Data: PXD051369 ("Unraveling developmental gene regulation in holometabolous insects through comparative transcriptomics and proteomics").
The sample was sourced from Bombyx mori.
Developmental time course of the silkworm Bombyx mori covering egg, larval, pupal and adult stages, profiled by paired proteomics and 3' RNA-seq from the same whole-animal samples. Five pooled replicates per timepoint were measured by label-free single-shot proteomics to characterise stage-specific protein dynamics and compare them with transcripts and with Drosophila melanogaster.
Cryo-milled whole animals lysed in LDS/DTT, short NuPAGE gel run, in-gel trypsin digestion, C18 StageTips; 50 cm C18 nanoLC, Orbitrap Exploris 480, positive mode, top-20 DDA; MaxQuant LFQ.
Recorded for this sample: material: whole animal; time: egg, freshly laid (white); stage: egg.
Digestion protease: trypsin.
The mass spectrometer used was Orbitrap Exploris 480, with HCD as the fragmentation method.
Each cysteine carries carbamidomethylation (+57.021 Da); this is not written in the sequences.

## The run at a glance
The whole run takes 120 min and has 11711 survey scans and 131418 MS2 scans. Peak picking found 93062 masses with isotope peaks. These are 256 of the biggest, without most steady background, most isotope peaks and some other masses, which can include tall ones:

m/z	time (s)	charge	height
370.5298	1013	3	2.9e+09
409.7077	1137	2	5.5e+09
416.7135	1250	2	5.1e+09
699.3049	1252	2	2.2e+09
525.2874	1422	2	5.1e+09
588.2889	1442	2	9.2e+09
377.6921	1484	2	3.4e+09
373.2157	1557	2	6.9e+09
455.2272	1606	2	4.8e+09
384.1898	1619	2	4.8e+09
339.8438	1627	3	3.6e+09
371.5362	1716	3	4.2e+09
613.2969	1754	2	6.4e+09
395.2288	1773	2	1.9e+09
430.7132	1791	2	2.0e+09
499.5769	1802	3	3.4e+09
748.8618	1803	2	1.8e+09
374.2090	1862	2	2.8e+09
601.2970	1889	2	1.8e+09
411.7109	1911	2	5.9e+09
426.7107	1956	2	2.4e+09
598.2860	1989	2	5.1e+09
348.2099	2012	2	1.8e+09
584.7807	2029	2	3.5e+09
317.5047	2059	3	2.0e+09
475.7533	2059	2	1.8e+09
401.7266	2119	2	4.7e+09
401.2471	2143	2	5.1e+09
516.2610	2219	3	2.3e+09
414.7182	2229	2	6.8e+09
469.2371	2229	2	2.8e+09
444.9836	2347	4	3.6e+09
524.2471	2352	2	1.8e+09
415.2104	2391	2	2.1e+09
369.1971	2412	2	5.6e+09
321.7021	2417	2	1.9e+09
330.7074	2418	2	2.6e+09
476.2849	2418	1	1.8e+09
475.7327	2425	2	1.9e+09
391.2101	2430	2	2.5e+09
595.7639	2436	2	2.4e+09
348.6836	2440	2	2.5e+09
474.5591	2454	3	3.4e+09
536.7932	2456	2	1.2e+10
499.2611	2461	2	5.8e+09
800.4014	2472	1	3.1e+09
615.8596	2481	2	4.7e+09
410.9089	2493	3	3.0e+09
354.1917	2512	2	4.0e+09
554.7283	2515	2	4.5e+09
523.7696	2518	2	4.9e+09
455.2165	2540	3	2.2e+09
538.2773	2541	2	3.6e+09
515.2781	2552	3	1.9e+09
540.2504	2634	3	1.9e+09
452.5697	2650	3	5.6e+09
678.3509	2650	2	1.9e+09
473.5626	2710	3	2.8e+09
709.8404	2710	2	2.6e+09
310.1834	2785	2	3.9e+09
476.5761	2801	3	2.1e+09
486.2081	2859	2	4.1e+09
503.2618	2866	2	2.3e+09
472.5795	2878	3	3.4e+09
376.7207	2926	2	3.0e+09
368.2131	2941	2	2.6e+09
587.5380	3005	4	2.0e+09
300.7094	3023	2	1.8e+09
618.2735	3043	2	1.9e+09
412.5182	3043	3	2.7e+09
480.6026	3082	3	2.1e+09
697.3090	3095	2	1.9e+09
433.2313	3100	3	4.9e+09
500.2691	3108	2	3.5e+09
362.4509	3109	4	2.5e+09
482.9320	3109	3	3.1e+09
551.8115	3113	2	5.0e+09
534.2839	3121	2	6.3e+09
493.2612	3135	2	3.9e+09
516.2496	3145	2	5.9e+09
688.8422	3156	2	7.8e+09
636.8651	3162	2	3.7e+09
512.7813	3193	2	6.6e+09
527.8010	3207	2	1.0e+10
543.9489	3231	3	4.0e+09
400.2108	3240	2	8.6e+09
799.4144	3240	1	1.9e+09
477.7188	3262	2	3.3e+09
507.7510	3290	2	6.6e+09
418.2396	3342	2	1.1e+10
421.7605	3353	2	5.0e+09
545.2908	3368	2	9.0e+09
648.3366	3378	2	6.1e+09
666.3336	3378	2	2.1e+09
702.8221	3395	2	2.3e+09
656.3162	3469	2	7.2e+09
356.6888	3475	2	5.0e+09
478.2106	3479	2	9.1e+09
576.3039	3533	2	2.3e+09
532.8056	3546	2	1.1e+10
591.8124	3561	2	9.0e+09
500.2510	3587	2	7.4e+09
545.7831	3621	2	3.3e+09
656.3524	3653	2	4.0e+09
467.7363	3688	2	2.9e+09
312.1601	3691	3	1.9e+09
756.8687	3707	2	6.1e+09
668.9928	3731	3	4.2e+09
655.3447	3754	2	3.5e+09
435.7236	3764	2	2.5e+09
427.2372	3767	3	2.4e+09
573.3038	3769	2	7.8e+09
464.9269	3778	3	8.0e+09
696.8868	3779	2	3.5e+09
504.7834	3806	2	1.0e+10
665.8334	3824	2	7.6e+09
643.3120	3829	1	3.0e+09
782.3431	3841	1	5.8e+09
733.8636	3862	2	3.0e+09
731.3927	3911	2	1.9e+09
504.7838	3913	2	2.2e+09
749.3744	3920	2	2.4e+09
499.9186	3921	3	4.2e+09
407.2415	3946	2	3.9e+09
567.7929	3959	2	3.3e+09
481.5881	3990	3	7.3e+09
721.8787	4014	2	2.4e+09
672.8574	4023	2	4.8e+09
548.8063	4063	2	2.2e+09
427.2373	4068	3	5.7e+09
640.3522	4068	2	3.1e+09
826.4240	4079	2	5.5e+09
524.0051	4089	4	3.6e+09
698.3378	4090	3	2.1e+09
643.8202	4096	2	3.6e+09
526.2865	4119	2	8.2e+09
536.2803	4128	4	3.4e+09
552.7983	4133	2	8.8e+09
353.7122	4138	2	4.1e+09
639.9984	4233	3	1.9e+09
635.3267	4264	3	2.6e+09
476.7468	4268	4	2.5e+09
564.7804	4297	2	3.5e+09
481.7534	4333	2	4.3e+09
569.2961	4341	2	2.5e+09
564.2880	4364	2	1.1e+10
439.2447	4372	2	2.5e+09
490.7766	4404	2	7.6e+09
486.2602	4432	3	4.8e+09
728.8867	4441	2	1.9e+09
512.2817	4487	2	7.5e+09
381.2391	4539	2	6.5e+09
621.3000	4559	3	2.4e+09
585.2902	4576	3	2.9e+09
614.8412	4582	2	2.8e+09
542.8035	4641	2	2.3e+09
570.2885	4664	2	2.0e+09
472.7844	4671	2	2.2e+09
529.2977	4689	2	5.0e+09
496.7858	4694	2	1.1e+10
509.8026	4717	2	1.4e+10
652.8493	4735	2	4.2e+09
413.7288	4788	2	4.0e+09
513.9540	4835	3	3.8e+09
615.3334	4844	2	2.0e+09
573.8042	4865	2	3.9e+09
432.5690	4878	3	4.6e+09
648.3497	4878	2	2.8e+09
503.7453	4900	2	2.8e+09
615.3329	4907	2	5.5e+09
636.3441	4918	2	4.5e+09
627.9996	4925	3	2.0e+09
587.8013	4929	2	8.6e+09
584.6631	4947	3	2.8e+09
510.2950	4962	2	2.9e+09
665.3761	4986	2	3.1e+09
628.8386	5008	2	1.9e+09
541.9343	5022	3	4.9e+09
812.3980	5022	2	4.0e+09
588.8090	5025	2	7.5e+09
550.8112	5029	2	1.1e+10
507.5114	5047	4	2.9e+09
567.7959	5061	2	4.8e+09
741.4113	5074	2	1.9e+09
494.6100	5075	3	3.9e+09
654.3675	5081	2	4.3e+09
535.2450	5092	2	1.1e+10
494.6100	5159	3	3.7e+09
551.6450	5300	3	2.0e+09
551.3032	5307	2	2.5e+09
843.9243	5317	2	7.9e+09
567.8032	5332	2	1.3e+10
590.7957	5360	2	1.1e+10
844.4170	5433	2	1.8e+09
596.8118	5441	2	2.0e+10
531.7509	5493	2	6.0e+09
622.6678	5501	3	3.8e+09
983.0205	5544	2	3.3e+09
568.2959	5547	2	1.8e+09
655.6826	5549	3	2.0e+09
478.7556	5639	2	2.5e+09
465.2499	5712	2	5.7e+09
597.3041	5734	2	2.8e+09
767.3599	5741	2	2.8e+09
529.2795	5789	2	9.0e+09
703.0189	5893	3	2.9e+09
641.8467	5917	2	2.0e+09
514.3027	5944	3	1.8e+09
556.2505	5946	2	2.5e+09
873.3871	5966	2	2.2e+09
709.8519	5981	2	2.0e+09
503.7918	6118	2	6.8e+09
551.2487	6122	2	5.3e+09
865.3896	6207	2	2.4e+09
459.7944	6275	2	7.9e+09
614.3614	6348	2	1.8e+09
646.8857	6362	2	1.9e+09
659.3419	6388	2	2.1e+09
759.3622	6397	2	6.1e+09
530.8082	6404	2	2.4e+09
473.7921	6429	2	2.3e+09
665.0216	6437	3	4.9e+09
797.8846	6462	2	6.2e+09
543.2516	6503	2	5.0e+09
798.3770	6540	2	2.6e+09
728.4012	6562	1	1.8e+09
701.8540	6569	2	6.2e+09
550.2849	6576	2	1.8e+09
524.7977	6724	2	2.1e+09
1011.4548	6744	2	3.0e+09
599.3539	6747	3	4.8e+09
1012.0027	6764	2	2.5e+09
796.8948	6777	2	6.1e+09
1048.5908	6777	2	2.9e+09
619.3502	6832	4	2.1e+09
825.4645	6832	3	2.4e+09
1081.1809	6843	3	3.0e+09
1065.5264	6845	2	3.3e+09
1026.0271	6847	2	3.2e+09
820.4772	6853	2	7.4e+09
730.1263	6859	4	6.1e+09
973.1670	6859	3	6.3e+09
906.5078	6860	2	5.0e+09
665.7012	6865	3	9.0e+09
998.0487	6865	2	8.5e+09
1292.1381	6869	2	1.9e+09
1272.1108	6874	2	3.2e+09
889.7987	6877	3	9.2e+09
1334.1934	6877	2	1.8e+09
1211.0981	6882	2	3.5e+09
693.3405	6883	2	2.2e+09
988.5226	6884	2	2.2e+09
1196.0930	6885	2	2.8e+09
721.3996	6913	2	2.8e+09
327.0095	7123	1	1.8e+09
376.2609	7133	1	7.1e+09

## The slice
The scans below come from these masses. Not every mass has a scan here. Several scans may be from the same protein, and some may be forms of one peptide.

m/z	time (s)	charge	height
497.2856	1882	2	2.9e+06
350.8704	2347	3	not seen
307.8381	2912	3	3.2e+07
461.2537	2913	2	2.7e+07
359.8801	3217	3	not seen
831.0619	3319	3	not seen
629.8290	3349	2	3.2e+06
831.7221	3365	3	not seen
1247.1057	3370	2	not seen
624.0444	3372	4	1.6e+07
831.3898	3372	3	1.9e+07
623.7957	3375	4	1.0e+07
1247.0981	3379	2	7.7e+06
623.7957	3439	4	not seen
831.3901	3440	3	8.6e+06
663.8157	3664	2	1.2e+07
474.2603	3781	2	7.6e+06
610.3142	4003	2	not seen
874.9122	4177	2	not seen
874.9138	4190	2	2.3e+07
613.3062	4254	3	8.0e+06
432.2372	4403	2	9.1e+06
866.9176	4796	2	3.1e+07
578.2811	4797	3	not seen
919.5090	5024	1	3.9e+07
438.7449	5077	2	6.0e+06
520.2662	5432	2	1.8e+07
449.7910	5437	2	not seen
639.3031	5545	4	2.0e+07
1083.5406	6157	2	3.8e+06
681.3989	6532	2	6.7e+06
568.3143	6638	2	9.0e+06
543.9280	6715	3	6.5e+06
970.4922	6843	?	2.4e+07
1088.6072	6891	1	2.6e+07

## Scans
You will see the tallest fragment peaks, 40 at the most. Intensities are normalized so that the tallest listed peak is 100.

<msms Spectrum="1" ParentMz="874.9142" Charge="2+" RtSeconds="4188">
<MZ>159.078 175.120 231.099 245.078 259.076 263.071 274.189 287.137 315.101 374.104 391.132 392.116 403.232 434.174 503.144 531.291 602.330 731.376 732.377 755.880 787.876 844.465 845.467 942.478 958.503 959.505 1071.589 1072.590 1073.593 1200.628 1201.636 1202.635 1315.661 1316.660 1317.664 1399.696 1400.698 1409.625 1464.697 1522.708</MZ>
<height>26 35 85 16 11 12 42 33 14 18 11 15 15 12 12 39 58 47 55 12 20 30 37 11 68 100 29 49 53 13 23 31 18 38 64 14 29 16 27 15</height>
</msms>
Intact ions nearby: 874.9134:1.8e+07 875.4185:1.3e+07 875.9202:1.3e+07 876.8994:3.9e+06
Match: SAQM[+15.9949]DEINLEAGAEVR
Conf.: very strong
From: a variant or close relative of Vitelline membrane protein P90 (vmp90, R4I4E8)
Peaks accounted for: y9 958.503, y6 602.330, y7 731.376, y2 274.189, y5 531.291, y1 175.120, b3 287.137, y8 844.465, y10 1071.589, b2 159.078, internal M[+15.9949]DE-H2O 374.104, y12 1315.661, y3 403.232, internal M[+15.9949]DE 392.116, y11 1200.628, b4 434.174, internal QM[+15.9949]D 391.132

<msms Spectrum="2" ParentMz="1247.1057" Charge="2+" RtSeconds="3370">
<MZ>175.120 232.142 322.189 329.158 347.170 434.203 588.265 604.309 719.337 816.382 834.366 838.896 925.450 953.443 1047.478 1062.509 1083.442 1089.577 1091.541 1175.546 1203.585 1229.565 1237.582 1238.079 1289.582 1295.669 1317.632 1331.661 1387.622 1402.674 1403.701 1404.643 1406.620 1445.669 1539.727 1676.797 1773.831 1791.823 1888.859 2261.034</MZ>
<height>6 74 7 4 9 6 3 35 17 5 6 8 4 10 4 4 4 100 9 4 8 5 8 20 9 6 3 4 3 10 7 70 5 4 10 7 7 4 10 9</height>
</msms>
Match: STAQAELDHHLNQNVDDGISN[+0.9840]GR with an M+1 precursor
Conf.: strong
From: Vitelline membrane protein P90 (vmp90, R4I4E8)
Peaks accounted for: y2 232.142, y6 604.309, parent-NH3 2+ 1238.079, y7 719.337, y14 1539.727, y13 1402.674, b17 1888.859, b9 953.443, y3 347.170, y12 1289.582, b21 2261.034, y15 2+ 838.896, parent-H2O 2+ 1237.582, b11 1203.585, y15 1676.797, b16 1773.831, y1 175.120, y4 434.203, y8 834.366, b8 816.382, y3-H2O 329.158, y11 1175.546, y10 1047.478, a9 925.450, y16 1791.823, b12 1317.632, b6 588.265

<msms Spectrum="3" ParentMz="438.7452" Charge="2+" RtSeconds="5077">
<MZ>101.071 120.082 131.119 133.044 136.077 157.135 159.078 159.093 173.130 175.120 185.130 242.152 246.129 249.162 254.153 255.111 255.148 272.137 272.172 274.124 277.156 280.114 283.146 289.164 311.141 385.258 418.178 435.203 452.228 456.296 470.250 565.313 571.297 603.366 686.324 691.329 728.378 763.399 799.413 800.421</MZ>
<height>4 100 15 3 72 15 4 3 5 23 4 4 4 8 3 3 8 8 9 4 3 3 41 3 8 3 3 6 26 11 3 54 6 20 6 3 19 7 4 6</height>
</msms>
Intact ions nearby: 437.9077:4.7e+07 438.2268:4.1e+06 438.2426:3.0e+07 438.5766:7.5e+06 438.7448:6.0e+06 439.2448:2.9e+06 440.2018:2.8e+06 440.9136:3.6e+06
Match: LCFAIPR
Conf.: very strong
From: EGF-like domain-containing protein (A0A8R2LZJ4)
Peaks accounted for: imm(F) 120.082, y1 175.120, y5 603.366, y4 456.296, y2 272.172, y2-NH3 255.148, y6 763.399, b2 274.124, a2 246.129, y3 385.258, imm(C(cam)) 133.044

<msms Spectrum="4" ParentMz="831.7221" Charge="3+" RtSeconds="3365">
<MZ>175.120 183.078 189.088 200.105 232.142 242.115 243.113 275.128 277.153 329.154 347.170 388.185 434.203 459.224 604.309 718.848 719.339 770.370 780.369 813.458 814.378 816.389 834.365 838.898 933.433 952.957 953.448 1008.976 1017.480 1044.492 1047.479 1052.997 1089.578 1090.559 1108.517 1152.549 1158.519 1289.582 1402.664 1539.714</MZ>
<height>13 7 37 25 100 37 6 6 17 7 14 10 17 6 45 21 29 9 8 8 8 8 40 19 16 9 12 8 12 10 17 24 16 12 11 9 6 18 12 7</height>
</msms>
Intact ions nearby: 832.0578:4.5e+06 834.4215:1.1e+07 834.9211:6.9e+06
Match: STAQAELDHHLNQNVDDGISN[+0.9840]GR with an M+1 precursor
Conf.: strong
From: Vitelline membrane protein P90 (vmp90, R4I4E8)
Peaks accounted for: y2 232.142, y6 604.309, y8 834.365, b3-H2O 242.115, b2 189.088, y7 719.339, internal AQ 200.105, y19 2+ 1052.997, y15 2+ 838.898, y12 1289.582, y4 434.203, y10 1047.479, y9 933.433, y3 347.170, y1 175.120, y13 1402.664, y18 2+ 1017.480, b9 953.448, y20-NH3 2+ 1108.517, b4 388.185, y19-NH3 2+ 1044.492, y21 2+ 1152.549, y14 2+ 770.370, y17 2+ 952.957, b8 816.389, b14 2+ 780.369, y14 1539.714, b5 459.224, internal HH 275.128, internal NQ 243.113, y11-NH3 1158.519

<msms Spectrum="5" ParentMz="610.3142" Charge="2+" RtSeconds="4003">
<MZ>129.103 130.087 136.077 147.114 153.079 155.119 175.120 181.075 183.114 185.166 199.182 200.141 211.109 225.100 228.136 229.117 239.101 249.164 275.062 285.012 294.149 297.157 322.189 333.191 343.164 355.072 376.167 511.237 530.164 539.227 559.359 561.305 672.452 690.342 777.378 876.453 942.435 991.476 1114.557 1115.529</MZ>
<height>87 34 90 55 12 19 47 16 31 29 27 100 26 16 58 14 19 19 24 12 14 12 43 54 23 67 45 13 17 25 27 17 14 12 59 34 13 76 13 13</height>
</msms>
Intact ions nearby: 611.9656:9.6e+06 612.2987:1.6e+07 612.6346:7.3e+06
Match: NLDVSELDGTR with an M+1 precursor
Conf.: strong
From: EGF-like domain-containing protein (A0A8R2LZJ4)
Peaks accounted for: a2 200.141, y9 991.476, y7 777.378, b2 228.136, y3 333.191, y1 175.120, y8 876.453, b2-NH3 211.109, b3 343.164, y5 561.305, y6 690.342

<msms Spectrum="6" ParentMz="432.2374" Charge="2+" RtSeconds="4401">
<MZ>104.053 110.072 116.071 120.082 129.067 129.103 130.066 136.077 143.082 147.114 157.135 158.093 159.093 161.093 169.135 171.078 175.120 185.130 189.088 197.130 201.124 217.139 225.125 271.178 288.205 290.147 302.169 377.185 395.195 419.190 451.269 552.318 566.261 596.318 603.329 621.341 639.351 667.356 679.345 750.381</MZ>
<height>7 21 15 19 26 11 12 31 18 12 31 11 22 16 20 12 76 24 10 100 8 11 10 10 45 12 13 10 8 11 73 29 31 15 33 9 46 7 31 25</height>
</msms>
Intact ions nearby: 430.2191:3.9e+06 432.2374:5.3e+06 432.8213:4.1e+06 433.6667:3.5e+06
Match: LALFEDR
Conf.: strong
From: EGF-like domain-containing protein (A0A8R2LZJ4)
Peaks accounted for: y1 175.120, a2 157.135, y5 679.345, y4 566.261, y6 750.381, b2 185.130, imm(F) 120.082, y2 290.147, y1-NH3 158.093, y3 419.190

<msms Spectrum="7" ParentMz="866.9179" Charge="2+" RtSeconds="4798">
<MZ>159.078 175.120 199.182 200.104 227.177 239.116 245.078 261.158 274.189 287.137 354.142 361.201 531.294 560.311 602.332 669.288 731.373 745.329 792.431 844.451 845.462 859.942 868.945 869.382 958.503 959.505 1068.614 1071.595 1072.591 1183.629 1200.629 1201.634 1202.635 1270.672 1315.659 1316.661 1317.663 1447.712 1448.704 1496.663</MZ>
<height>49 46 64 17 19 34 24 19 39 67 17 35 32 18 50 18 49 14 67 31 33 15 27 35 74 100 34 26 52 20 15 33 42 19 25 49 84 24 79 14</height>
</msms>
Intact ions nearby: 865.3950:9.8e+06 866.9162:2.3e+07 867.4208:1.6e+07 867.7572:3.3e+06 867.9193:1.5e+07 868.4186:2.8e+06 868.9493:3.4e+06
Relative to scan 1, the neutral mass is about 15.99 Da lighter. The peaks in common include scan 1's y5, y6, y7, y8, y9, y10, y11 and y12.
Match: SAQMDEINLEAGAEVR
Conf.: very strong
From: a variant or close relative of Vitelline membrane protein P90 (vmp90, R4I4E8)
Peaks accounted for: y9 958.503, b3 287.137, y6 602.332, b2 159.078, y7 731.373, y1 175.120, y2 274.189, y5 531.294, y8 844.451, y10 1071.595, y12 1315.659, internal AGA 200.104, y11 1200.629

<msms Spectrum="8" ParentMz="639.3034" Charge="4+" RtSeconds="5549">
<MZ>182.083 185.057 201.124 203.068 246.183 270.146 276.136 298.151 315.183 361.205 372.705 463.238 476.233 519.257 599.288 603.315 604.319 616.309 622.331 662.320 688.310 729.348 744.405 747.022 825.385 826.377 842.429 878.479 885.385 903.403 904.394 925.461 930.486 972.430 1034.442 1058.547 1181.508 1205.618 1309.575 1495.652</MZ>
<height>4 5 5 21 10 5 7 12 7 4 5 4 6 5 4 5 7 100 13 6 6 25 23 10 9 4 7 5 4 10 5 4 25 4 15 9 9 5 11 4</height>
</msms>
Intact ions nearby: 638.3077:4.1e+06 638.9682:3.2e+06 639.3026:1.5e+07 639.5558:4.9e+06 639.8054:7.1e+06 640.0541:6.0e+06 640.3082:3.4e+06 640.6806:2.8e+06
Match: DSLNGFRPDS[+27.9949]TMFQWKPSQER
Conf.: very weak
Other candidates: DSLNGFRPDST[+27.9949]MFQWKPSQER - very weak
From: a variant or close relative of Vitelline membrane protein P90 (vmp90, R4I4E8), if the peptide is right
Fragments explained for the first candidate: y5 616.309, y7 930.486, y6 744.405, b2 203.068, y18 3+ 747.022, y13-H2O 2+ 825.385, y8 1058.547, internal WK 315.183, internal FQ 276.136, y9 1205.618, b2-H2O 185.057, internal SL 201.124, y6 2+ 372.705, y9 2+ 603.315, y4 519.257, y5-NH3 599.288

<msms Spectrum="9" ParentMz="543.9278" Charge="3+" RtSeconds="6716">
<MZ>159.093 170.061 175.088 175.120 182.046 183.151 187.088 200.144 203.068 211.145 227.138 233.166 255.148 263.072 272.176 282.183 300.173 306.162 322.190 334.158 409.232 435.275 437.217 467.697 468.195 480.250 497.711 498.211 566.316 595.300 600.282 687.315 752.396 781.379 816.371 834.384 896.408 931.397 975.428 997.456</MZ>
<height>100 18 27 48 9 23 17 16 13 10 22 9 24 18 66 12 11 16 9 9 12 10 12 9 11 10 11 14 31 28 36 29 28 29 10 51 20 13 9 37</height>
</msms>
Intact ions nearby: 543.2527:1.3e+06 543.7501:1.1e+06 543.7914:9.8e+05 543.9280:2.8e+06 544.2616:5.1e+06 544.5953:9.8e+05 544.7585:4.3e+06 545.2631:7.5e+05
Match: WLFWTDWGEHPR
Conf.: very strong
From: EGF-like domain-containing protein (A0A8R2LZJ4)
Peaks accounted for: imm(W) 159.093, y2 272.176, y1 175.120, y8 997.456, y6 781.379, y5 595.300, y2-NH3 255.148, y7 896.408, internal FW-CO 306.162, y3 409.232, b2 300.173, internal FW 334.158

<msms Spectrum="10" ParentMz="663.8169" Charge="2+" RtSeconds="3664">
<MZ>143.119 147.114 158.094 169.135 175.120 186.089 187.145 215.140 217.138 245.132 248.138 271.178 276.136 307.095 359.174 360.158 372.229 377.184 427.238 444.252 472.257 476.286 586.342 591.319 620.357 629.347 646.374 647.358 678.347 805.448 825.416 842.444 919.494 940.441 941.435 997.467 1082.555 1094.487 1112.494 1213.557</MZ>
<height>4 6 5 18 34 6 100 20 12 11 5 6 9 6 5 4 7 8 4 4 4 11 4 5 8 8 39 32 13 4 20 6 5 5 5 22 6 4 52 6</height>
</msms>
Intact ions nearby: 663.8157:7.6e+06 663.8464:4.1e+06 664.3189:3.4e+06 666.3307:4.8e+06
Match: TLN[+0.9840]GDFSDTTVR
Conf.: very strong
From: Vitelline membrane protein P90 (vmp90, R4I4E8)
Peaks accounted for: a2 187.145, y10 1112.494, y1 175.120, y9 997.467, y7 825.416, b2 215.140, y6 678.347, y4 476.286, y8 940.441, y1-NH3 158.094, y5 591.319, y10-H2O 1094.487

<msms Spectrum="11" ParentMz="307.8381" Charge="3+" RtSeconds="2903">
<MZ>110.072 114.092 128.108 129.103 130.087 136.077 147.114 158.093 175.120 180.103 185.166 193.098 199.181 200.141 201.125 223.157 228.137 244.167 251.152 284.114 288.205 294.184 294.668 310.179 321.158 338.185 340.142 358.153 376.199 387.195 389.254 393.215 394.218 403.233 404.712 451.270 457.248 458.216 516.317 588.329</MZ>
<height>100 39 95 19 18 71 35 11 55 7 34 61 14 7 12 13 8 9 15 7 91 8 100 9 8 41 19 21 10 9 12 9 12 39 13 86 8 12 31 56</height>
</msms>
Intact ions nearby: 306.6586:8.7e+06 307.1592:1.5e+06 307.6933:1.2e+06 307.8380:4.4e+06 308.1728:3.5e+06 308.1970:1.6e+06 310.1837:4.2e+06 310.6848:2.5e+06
Match: IGYHLYR
Conf.: very strong
From: Vitelline membrane protein P90 (vmp90, R4I4E8)
Peaks accounted for: y4 2+ 294.668, imm(H) 110.072, y3 451.270, imm(Y) 136.077, y4 588.329, y1 175.120, y2 338.185, internal GYH 358.153, internal HL 251.152, internal HL-CO 223.157, y6 2+ 404.712, y1-NH3 158.093, y5 2+ 376.199, y2-NH3 321.158

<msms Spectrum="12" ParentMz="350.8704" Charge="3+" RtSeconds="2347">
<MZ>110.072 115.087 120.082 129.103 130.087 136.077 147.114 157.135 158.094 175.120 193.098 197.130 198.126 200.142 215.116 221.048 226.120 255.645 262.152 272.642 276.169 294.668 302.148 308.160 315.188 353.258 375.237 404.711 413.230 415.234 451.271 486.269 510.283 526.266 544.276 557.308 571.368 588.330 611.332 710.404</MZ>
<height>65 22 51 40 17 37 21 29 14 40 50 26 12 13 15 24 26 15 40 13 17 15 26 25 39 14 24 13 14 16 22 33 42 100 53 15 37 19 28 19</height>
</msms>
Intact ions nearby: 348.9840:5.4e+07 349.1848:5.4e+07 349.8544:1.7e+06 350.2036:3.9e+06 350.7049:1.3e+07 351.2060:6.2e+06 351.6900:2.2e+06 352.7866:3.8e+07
Match: KIGYHLYR with an M+1 precursor
Conf.: moderate
From: Vitelline membrane protein P90 (vmp90, R4I4E8), if the peptide is right
Peaks accounted for: imm(H) 110.072, y1 175.120, imm(Y) 136.077, y3 451.271, y4 588.330, y4 2+ 294.668, y1-NH3 158.094, y6 2+ 404.711

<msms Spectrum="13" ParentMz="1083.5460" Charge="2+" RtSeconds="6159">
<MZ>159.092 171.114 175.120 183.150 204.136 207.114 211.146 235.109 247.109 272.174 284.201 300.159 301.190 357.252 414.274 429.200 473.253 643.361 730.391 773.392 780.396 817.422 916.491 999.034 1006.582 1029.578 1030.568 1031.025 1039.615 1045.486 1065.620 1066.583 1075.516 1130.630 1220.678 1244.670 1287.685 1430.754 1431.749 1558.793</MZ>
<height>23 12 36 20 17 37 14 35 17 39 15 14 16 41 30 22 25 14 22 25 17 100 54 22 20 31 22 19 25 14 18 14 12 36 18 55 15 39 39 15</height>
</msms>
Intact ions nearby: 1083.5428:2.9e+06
Match: AYLDGSQWNTLVSSGISNPR with an M+1 precursor
Conf.: very strong
From: EGF-like domain-containing protein (A0A8R2LZJ4)
Peaks accounted for: y8 817.422, y12 1244.670, y9 916.491, y2 272.174, y13 isotope 1431.749, y13 1430.754, a2 207.114, y1 175.120, y11 1130.630, b2 235.109, y10 1029.578, y4 473.253, imm(W) 159.092, y7 730.391, y6 643.361, internal GI 171.114

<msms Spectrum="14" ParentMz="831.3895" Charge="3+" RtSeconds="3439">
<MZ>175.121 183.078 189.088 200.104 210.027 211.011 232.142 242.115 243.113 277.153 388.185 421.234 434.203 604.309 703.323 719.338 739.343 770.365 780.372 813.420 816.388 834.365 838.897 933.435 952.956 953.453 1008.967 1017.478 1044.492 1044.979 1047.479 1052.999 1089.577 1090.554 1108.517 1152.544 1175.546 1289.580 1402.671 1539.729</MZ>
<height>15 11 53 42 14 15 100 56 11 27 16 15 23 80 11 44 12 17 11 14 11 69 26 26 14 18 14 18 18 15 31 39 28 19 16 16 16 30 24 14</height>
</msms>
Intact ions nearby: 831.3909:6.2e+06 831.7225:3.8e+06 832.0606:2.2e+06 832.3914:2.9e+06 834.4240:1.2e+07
Match: STAQAELDHHLNQNVDDGISN[+0.9840]GR
Conf.: very strong
From: Vitelline membrane protein P90 (vmp90, R4I4E8)
Peaks accounted for: y2 232.142, y6 604.309, y8 834.365, b3-H2O 242.115, b2 189.088, y7 719.338, internal AQ 200.104, y19 2+ 1052.999, y10 1047.479, y12 1289.580, y15 2+ 838.897, y9 933.435, y13 1402.671, y4 434.203, y18 2+ 1017.478, y17 2+ isotope 953.453, y14 2+ 770.365, y20-NH3 2+ 1108.517, y11 1175.546, b4 388.185, y21 2+ 1152.544, y1 175.121, y18-NH3 2+ 1008.967, y17 2+ 952.956, y14 1539.729, b8 816.388, internal NQ 243.113, b14 2+ 780.372

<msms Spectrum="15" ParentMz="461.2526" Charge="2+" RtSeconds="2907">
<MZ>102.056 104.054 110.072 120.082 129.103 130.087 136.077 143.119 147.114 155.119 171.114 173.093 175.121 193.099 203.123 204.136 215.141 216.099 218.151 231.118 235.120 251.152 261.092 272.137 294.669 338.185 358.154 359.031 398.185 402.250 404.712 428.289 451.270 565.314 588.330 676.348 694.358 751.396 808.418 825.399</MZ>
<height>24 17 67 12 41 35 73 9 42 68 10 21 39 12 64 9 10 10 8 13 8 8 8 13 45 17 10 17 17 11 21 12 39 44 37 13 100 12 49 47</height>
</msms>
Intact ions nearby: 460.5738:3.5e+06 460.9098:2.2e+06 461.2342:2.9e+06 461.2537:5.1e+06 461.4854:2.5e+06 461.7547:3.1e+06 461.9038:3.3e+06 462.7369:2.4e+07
Same neutral mass as scan 11, at another charge and at about the same time. Shared peaks include scan 11's y1, y2, y3, y4, y4 2+ and y6 2+.
Match: IGYHLYR
Conf.: very strong
From: Vitelline membrane protein P90 (vmp90, R4I4E8)
Peaks accounted for: imm(Y) 136.077, imm(H) 110.072, y6 808.418, y4 2+ 294.669, y3 451.270, y1 175.121, y4 588.330, y6 2+ 404.712, y2 338.185, y5 751.396, b2 171.114, internal GYH 358.154, a2 143.119

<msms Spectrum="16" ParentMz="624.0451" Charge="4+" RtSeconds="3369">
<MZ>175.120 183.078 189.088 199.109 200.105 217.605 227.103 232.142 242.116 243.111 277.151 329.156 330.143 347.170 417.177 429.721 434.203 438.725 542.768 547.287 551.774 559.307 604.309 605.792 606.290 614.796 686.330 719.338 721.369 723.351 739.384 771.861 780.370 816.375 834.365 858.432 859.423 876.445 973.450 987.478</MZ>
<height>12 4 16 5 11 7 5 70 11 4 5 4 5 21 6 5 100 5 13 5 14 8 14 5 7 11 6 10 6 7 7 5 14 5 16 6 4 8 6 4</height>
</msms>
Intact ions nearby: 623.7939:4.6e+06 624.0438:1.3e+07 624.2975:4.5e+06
Match: STAQAELDHHLNQNVDDGISN[+0.9840]GR with an M+1 precursor
Conf.: moderate
From: Vitelline membrane protein P90 (vmp90, R4I4E8), if the peptide is right
Peaks accounted for: y4 434.203, y2 232.142, y3 347.170, y8 834.365, b2 189.088, b14 2+ 780.370, y6 604.309, y1 175.120, b3-H2O 242.116, internal AQ 200.105, y7 719.338, y4 2+ 217.605, b13 2+ 723.351, b18 2+ 973.450, y4-NH3 417.177, b8 816.375, y5 547.287, b14-NH3 2+ 771.861, y3-NH3 330.143, internal NQ 243.111

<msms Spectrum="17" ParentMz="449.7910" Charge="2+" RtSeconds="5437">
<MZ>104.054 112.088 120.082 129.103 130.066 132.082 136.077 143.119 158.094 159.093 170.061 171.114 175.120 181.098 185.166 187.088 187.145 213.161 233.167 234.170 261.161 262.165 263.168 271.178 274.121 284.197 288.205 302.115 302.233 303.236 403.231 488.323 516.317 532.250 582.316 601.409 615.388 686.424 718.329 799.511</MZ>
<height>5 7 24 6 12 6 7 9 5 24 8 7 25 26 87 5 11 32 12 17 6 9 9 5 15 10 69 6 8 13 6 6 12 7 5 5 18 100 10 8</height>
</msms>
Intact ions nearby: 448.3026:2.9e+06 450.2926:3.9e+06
Match: VIAVLDLR
Conf.: very strong
From: EGF-like domain-containing protein (A0A8R2LZJ4)
Peaks accounted for: y6 686.424, a2 185.166, y2 288.205, b2 213.161, y1 175.120, y5 615.388, y4 516.317, b3 284.197, internal AV-CO 143.119, y7 799.511, imm(R-NH3) 112.088, internal AV 171.114, y3 403.231, y1-NH3 158.094, y2-NH3 271.178

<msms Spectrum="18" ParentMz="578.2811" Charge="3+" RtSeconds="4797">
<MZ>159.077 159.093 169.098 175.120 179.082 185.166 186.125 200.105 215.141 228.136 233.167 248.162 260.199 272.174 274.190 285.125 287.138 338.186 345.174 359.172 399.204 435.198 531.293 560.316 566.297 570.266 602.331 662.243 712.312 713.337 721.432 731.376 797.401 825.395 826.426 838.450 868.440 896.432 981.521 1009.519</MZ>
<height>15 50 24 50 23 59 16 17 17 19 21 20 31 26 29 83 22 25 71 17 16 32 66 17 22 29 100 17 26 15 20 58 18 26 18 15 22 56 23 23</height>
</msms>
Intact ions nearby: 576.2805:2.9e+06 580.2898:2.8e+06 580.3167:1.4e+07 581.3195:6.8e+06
The same neutral mass as scan 7, in a different charge state and at about the same time. Recurring here: that scan's b2, b3, y1, y2, y5, y6 and y7.
Match: SAQMDEINLEAGAEVR
Conf.: very strong
From: a variant or close relative of Vitelline membrane protein P90 (vmp90, R4I4E8)
Peaks accounted for: y6 602.331, y5 531.293, y7 731.376, y1 175.120, y2 274.190, b3 287.138, internal AGA 200.105, b2 159.077

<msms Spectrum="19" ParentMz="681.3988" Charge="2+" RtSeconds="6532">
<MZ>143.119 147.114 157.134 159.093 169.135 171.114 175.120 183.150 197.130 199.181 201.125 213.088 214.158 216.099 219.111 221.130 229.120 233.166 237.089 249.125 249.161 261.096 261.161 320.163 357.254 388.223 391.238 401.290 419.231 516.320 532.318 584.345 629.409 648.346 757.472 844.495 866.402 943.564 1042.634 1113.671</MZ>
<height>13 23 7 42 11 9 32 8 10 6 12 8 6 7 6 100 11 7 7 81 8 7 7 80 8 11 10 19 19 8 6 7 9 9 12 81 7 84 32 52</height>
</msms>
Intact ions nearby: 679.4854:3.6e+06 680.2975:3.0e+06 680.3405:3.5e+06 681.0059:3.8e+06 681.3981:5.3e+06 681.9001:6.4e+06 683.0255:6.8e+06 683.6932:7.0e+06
Match: TFAVVSQLDLIR
Conf.: very strong
From: EGF-like domain-containing protein (A0A8R2LZJ4)
Peaks accounted for: a2 221.130, y8 943.564, b2 249.125, y7 844.495, b3 320.163, y10 1113.671, y9 1042.634, y1 175.120, y3 401.290, b4 419.231, internal AV-CO 143.119, internal LD-CO 201.125, internal LD 229.120, a4 391.238, y5 629.409, internal AV 171.114, y4 516.320, internal SQ 216.099

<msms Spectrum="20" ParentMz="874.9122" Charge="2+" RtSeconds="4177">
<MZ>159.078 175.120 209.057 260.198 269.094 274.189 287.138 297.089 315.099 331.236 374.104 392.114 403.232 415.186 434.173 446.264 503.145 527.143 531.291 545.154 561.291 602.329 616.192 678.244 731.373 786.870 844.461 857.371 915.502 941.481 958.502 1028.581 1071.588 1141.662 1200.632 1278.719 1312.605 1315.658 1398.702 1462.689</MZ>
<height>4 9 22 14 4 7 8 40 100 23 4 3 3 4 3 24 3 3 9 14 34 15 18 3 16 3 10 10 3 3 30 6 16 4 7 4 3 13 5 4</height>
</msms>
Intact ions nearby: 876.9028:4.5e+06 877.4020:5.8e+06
Same precursor as scan 1 and at about the same time. Recurring here: that scan's y5, y6, y7, y8, y9, y10, y11 and y12.
Match: SAQM[+15.9949]DEINLEAGAEVR
Conf.: very strong
From: a variant or close relative of Vitelline membrane protein P90 (vmp90, R4I4E8)
Peaks accounted for: y9 958.502, y10 1071.588, y7 731.373, y6 602.329, y12 1315.658, y8 844.461, y5 531.291, y1 175.120, b3 287.138, y2 274.189, y11 1200.632, y13-CH4SO 1398.702, internal M[+15.9949]DE-H2O 374.104, b2 159.078, y13 1462.689, y3 403.232, b4 434.173, y14-H2O 2+ 786.870, internal M[+15.9949]DE 392.114, b6 678.244, y9-NH3 941.481

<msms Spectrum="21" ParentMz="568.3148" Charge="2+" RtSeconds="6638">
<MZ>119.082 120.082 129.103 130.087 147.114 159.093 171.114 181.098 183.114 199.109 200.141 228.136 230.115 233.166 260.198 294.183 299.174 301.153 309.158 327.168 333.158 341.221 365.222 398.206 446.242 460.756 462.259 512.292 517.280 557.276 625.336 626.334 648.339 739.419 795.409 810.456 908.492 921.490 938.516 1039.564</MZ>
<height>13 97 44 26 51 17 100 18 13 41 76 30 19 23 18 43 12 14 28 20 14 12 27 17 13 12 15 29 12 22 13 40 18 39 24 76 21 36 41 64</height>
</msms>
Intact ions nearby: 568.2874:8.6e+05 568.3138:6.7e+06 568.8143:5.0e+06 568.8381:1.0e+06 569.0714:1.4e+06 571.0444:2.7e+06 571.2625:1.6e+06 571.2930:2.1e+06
Match: NLLFWSDLK
Conf.: very strong
From: EGF-like domain-containing protein (A0A8R2LZJ4)
Peaks accounted for: imm(F) 120.082, a2 200.141, y1 147.114, y1-H2O 129.103, b2 228.136, y1-NH3 130.087, y6 795.409, y7 908.492, y2 260.198, y5 648.339, y6 2+ 398.206, imm(W) 159.093, y4 462.259, y7-NH3 2+ 446.242, b3 341.221

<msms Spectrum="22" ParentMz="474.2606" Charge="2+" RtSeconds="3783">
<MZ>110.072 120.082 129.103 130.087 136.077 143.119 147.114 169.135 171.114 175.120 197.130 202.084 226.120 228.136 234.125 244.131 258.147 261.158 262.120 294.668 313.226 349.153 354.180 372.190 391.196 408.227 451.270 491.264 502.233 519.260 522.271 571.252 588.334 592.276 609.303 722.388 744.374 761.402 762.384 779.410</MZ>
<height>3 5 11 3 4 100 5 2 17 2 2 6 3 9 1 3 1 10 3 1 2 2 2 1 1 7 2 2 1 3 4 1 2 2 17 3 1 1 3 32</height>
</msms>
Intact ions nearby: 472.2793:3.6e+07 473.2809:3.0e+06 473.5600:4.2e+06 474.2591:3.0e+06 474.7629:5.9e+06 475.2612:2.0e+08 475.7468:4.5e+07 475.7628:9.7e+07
Match: [+26.0157]-IGYHLYR
Conf.: very weak
From: Vitelline membrane protein P90 (vmp90, R4I4E8), if the peptide is right
Peaks accounted for: imm(Y) 136.077, imm(H) 110.072, b2 197.130, y4 588.334, a2 169.135, y1 175.120, y3 451.270, y4 2+ 294.668

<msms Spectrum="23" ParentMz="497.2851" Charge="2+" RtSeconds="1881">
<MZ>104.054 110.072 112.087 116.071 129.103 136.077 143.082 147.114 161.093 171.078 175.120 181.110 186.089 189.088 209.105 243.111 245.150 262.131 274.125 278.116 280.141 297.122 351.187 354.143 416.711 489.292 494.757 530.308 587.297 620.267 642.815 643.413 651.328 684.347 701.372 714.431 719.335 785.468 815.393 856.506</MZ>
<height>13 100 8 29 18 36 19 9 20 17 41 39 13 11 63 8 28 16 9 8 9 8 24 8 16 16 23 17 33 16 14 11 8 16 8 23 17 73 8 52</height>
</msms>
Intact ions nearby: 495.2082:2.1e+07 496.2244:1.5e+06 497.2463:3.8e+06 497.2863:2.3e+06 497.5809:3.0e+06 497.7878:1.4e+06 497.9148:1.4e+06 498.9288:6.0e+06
Match: HAAALGAGAVR
Conf.: very strong
From: EGF-like domain-containing protein (A0A8R2LZJ4)
Peaks accounted for: imm(H) 110.072, y9 785.468, b2 209.105, y10 856.506, y1 175.120, a2 181.110, y8 714.431, internal AA 143.082, y6 530.308, b3-H2O 262.131, internal GAG 186.089, b3 280.141, imm(R-NH3) 112.087

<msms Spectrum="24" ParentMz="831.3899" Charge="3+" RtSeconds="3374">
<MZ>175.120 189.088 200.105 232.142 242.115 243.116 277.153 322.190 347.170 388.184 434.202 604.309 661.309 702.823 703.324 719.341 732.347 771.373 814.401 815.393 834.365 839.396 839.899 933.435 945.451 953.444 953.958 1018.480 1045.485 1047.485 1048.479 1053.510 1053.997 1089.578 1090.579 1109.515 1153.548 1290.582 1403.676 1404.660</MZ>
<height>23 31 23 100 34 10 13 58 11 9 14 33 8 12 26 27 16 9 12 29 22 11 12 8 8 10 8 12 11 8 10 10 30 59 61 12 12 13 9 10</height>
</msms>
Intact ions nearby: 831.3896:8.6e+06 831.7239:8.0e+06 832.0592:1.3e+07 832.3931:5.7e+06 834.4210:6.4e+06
The same precursor as scan 14. The peaks in common include scan 14's y1, y2, y4, y6, y7, y8, y9 and y10.
Match: STAQAELDHHLNQNVDDGISN[+0.9840]GR
Conf.: very strong
From: Vitelline membrane protein P90 (vmp90, R4I4E8)
Peaks accounted for: y2 232.142, b3-H2O 242.115, y6 604.309, b2 189.088, y7 719.341, internal AQ 200.105, y1 175.120, y8 834.365, y4 434.202, y3 347.170, b9 953.444, b4 388.184, y10 1047.485, y9 933.435

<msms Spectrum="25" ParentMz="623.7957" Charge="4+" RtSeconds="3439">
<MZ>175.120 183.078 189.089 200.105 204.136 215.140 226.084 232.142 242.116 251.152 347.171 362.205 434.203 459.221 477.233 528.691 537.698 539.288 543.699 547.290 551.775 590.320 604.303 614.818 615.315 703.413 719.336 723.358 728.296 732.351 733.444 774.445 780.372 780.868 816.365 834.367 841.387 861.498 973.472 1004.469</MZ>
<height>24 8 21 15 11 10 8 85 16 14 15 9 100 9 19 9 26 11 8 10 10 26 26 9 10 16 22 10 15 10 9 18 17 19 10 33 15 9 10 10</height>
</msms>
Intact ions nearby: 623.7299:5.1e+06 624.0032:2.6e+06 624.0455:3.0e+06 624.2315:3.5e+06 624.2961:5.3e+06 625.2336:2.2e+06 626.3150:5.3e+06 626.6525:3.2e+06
The same neutral mass as scan 24, at another charge. Shared peaks include scan 24's b2, y1, y2, y3, y4, y6, y7 and y8.
Match: STAQAELDHHLNQNVDDGISN[+0.9840]GR
Conf.: very strong
From: Vitelline membrane protein P90 (vmp90, R4I4E8)
Peaks accounted for: y4 434.203, y2 232.142, y8 834.367, y6 604.303, y1 175.120, y7 719.336, b2 189.089, b14 2+ isotope 780.868, b14 2+ 780.372, b3-H2O 242.116, internal AQ 200.105, y3 347.171, internal HL 251.152, b13 2+ 723.358, y5 547.290, b5 459.221

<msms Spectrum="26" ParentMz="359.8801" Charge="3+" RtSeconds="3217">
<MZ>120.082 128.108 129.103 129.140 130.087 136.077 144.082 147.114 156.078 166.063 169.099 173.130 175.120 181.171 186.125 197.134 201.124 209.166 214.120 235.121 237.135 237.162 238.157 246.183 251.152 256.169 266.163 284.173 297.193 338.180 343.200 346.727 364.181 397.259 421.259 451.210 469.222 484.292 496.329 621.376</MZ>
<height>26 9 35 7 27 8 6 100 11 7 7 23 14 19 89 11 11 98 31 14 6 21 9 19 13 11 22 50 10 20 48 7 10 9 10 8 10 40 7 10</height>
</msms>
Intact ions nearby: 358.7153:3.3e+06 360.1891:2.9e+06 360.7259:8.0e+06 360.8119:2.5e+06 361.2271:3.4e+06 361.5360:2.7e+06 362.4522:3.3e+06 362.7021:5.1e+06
Match: HPFSIVIHK
Conf.: very strong
From: EGF-like domain-containing protein (A0A8R2LZJ4)
Peaks accounted for: y1 147.114, y2 284.173, y1-H2O 129.103, y1-NH3 130.087, imm(F) 120.082, y2-H2O 266.163, b2 235.121, b4 469.222, b3-H2O 364.181, y3 397.259, b4-H2O 451.210, y4 496.329

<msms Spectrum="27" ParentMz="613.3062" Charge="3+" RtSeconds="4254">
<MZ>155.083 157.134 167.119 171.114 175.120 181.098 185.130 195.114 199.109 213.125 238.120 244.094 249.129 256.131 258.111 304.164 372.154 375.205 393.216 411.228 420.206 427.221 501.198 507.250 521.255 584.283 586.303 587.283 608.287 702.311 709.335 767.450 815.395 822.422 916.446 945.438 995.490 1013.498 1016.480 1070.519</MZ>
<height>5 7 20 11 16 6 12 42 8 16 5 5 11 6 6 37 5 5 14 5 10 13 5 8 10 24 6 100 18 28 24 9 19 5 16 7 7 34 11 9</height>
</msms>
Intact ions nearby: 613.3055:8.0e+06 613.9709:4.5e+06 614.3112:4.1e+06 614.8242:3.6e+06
Match: VKLCDEEAALTSTGMGR
Conf.: strong
From: Vitelline membrane protein P90 (vmp90, R4I4E8)
Peaks accounted for: y7 709.335, y6 608.287, y1 175.120, b9 1016.480, y4 420.206, y5 521.255, b8 945.438, y8 822.422

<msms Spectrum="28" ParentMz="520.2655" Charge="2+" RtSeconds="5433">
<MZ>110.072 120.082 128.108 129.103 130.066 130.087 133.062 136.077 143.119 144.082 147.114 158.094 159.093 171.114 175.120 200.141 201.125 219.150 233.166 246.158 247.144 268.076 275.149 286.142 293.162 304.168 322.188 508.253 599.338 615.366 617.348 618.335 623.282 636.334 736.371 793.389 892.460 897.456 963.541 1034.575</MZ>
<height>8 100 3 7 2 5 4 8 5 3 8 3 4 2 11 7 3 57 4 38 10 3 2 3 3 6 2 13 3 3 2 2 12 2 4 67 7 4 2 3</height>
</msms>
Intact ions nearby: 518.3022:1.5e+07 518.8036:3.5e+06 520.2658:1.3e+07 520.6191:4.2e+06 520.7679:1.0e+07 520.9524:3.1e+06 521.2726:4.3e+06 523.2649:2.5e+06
Match: FVGLDFDAR
Conf.: very strong
From: EGF-like domain-containing protein (A0A8R2LZJ4)
Peaks accounted for: imm(F) 120.082, y7 793.389, a2 219.150, y2 246.158, y4 508.253, y5 623.282, y1 175.120, b2 247.144, y8 892.460, b3 304.168, internal GL-CO 143.119, y6 736.371, internal GLD 286.142, y1-NH3 158.094, internal GL 171.114

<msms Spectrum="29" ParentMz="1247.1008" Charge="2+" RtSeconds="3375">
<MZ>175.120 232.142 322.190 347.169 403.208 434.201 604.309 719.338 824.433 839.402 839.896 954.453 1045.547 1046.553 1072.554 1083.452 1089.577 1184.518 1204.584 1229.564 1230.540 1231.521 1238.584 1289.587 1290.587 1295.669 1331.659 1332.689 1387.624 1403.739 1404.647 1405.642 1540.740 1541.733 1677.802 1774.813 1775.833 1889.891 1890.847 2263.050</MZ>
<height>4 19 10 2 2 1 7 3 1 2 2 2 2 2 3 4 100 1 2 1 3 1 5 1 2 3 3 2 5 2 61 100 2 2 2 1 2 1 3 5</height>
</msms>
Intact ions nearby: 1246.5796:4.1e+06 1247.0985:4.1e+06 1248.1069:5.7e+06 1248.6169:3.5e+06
Match: STAQAELDHHLNQNVDDGISN[+0.9840]GR with an M+1 precursor
Conf.: very weak
From: Vitelline membrane protein P90 (vmp90, R4I4E8), if the peptide is right
Peaks accounted for: y2 232.142, y6 604.309, y1 175.120, y7 719.338, b14-H2O 1541.733, y3 347.169, y12 isotope 1290.587, y4 434.201, y12 1289.587

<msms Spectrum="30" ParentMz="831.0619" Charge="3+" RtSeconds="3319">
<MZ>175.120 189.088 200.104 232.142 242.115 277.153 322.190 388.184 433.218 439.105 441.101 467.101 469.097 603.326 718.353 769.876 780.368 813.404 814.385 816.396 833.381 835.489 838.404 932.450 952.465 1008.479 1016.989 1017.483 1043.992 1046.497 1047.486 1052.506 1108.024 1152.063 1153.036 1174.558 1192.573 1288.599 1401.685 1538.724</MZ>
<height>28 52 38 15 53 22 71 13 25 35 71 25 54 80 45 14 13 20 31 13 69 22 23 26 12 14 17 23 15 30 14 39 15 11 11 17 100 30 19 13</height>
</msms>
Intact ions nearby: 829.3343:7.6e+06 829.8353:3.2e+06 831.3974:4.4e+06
Relative to scan 14, this peptide measures about 0.98 Da lighter. The peaks in common include that scan's b2, b4, b14 2+, y1 and y2. Moved by the same mass: scan 14's y4 to 433.218, y6 to 603.326, y7 to 718.353, y8 to 833.381, y9 to 932.450.
Match: STAQAELDHHLNQNVDDGISNGR
Conf.: very strong
From: Vitelline membrane protein P90 (vmp90, R4I4E8)
Peaks accounted for: y6 603.326, y8 833.381, b3-H2O 242.115, b2 189.088, y7 718.353, y19 2+ 1052.506, internal AQ 200.104, y12 1288.599, y10 1046.497, y1 175.120, y9 932.450, y4 433.218, y18 2+ isotope 1017.483, y15 2+ 838.404, y13 1401.685, y11 1174.558, y18 2+ 1016.989, y20-NH3 2+ 1108.024, y2 232.142, y19-NH3 2+ 1043.992, y14 2+ 769.876, y18-NH3 2+ 1008.479, b4 388.184, b14 2+ 780.368, y17 2+ 952.465, y21 2+ 1152.063

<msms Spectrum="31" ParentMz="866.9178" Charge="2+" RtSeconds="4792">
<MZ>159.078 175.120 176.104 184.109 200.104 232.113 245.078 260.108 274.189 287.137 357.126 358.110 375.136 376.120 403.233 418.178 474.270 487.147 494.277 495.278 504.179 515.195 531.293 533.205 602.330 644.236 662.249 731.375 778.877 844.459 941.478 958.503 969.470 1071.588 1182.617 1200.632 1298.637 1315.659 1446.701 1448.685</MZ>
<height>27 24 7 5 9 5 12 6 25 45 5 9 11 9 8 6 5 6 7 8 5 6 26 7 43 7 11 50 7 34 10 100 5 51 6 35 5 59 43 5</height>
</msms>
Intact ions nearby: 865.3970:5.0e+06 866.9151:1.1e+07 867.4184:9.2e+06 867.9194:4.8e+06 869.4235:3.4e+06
The same precursor as scan 7 and at about the same time. Recurring here: that scan's y5, y6, y7, y8, y9, y10, y11 and y12.
Match: SAQMDEINLEAGAEVR
Conf.: very strong
From: a variant or close relative of Vitelline membrane protein P90 (vmp90, R4I4E8)
Peaks accounted for: y9 958.503, y12 1315.659, y10 1071.588, y7 731.375, b3 287.137, y6 602.330, y13 1446.701, y11 1200.632, y8 844.459, b2 159.078, y5 531.293, y2 274.189, y1 175.120, internal DE 245.078, internal QMD 375.136, b6 662.249, y9-NH3 941.478, internal MDE-H2O 358.110, internal MDE 376.120, internal AQ 200.104, y3 403.233, b5 533.205, b6-H2O 644.236, y14-H2O 2+ 778.877, b4 418.178, b5-H2O 515.195, internal QM 260.108, y11-H2O 1182.617, internal QMDE 504.179, y4 474.270, y12-NH3 1298.637, internal QM-CO 232.113

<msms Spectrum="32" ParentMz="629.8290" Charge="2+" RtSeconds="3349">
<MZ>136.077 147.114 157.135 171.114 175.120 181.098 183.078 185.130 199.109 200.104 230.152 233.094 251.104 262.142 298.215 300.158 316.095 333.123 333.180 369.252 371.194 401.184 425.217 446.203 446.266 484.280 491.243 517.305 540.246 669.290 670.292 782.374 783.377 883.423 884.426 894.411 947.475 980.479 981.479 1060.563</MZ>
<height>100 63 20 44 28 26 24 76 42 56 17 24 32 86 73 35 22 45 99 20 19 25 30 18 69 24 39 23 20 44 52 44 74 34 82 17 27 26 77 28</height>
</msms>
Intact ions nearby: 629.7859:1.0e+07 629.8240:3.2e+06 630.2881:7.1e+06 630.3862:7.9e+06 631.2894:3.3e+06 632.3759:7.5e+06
Match: unassigned

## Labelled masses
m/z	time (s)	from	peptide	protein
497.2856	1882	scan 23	HAAALGAGAVR	EGF-like domain-containing protein (A0A8R2LZJ4)
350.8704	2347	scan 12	KIGYHLYR with an M+1 precursor (uncertain)	vmp90, if the peptide is right
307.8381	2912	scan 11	IGYHLYR	vmp90
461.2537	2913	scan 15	IGYHLYR	vmp90
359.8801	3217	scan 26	HPFSIVIHK	EGF-like domain-containing protein (A0A8R2LZJ4)
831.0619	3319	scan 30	STAQAELDHHLNQNVDDGISNGR	vmp90
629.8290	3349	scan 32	not assigned	-
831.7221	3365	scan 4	STAQAELDHHLNQNVDDGISN[+0.9840]GR with an M+1 precursor	vmp90
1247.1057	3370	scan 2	STAQAELDHHLNQNVDDGISN[+0.9840]GR with an M+1 precursor	vmp90
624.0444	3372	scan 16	STAQAELDHHLNQNVDDGISN[+0.9840]GR with an M+1 precursor (uncertain)	vmp90, if the peptide is right
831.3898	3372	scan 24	STAQAELDHHLNQNVDDGISN[+0.9840]GR	vmp90
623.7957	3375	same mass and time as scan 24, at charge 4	STAQAELDHHLNQNVDDGISN[+0.9840]GR	vmp90
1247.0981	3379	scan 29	STAQAELDHHLNQNVDDGISN[+0.9840]GR with an M+1 precursor (only a guess)	vmp90, if the peptide is right
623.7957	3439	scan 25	STAQAELDHHLNQNVDDGISN[+0.9840]GR	vmp90
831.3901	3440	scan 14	STAQAELDHHLNQNVDDGISN[+0.9840]GR	vmp90
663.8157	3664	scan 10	TLN[+0.9840]GDFSDTTVR	vmp90
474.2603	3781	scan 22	[+26.0157]-IGYHLYR (only a guess)	vmp90, if the peptide is right
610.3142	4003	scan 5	NLDVSELDGTR with an M+1 precursor	EGF-like domain-containing protein (A0A8R2LZJ4)
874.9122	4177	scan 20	SAQM[+15.9949]DEINLEAGAEVR	a variant or close relative of vmp90
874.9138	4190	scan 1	SAQM[+15.9949]DEINLEAGAEVR	a variant or close relative of vmp90
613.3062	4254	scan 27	VKLCDEEAALTSTGMGR	vmp90
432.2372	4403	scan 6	LALFEDR	EGF-like domain-containing protein (A0A8R2LZJ4)
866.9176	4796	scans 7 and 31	SAQMDEINLEAGAEVR	a variant or close relative of vmp90
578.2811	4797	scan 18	SAQMDEINLEAGAEVR	a variant or close relative of vmp90
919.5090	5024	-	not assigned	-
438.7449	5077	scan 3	LCFAIPR	EGF-like domain-containing protein (A0A8R2LZJ4)
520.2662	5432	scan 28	FVGLDFDAR	EGF-like domain-containing protein (A0A8R2LZJ4)
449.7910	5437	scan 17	VIAVLDLR	EGF-like domain-containing protein (A0A8R2LZJ4)
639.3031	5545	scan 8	DSLNGFRPDS[+27.9949]TMFQWKPSQER (only a guess)	a variant or close relative of vmp90, if the peptide is right
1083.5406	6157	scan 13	AYLDGSQWNTLVSSGISNPR with an M+1 precursor	EGF-like domain-containing protein (A0A8R2LZJ4)
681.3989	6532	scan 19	TFAVVSQLDLIR	EGF-like domain-containing protein (A0A8R2LZJ4)
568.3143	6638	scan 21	NLLFWSDLK	EGF-like domain-containing protein (A0A8R2LZJ4)
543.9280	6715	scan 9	WLFWTDWGEHPR	EGF-like domain-containing protein (A0A8R2LZJ4)
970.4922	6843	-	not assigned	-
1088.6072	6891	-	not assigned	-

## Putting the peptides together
- Scans 1, 2, 4, 7, 10, 11, 14, 15, 18, 20, 24, 25, 27, 30 and 31: 5 peptides of Vitelline membrane protein P90 (vmp90, R4I4E8) or of its close relatives. Scans 8, 12, 16, 22 and 29 may belong here too.
- Scans 3, 5, 6, 9, 13, 17, 19, 21, 23, 26 and 28: 11 peptides of EGF-like domain-containing protein (A0A8R2LZJ4). These scans cover residues 431-439, 601-607, 741-749, 913-921, 986-992, 1575-1586, 1983-1990, 2079-2090, 2230-2249, 3316-3326 and 4593-4603 of its 4625 residues.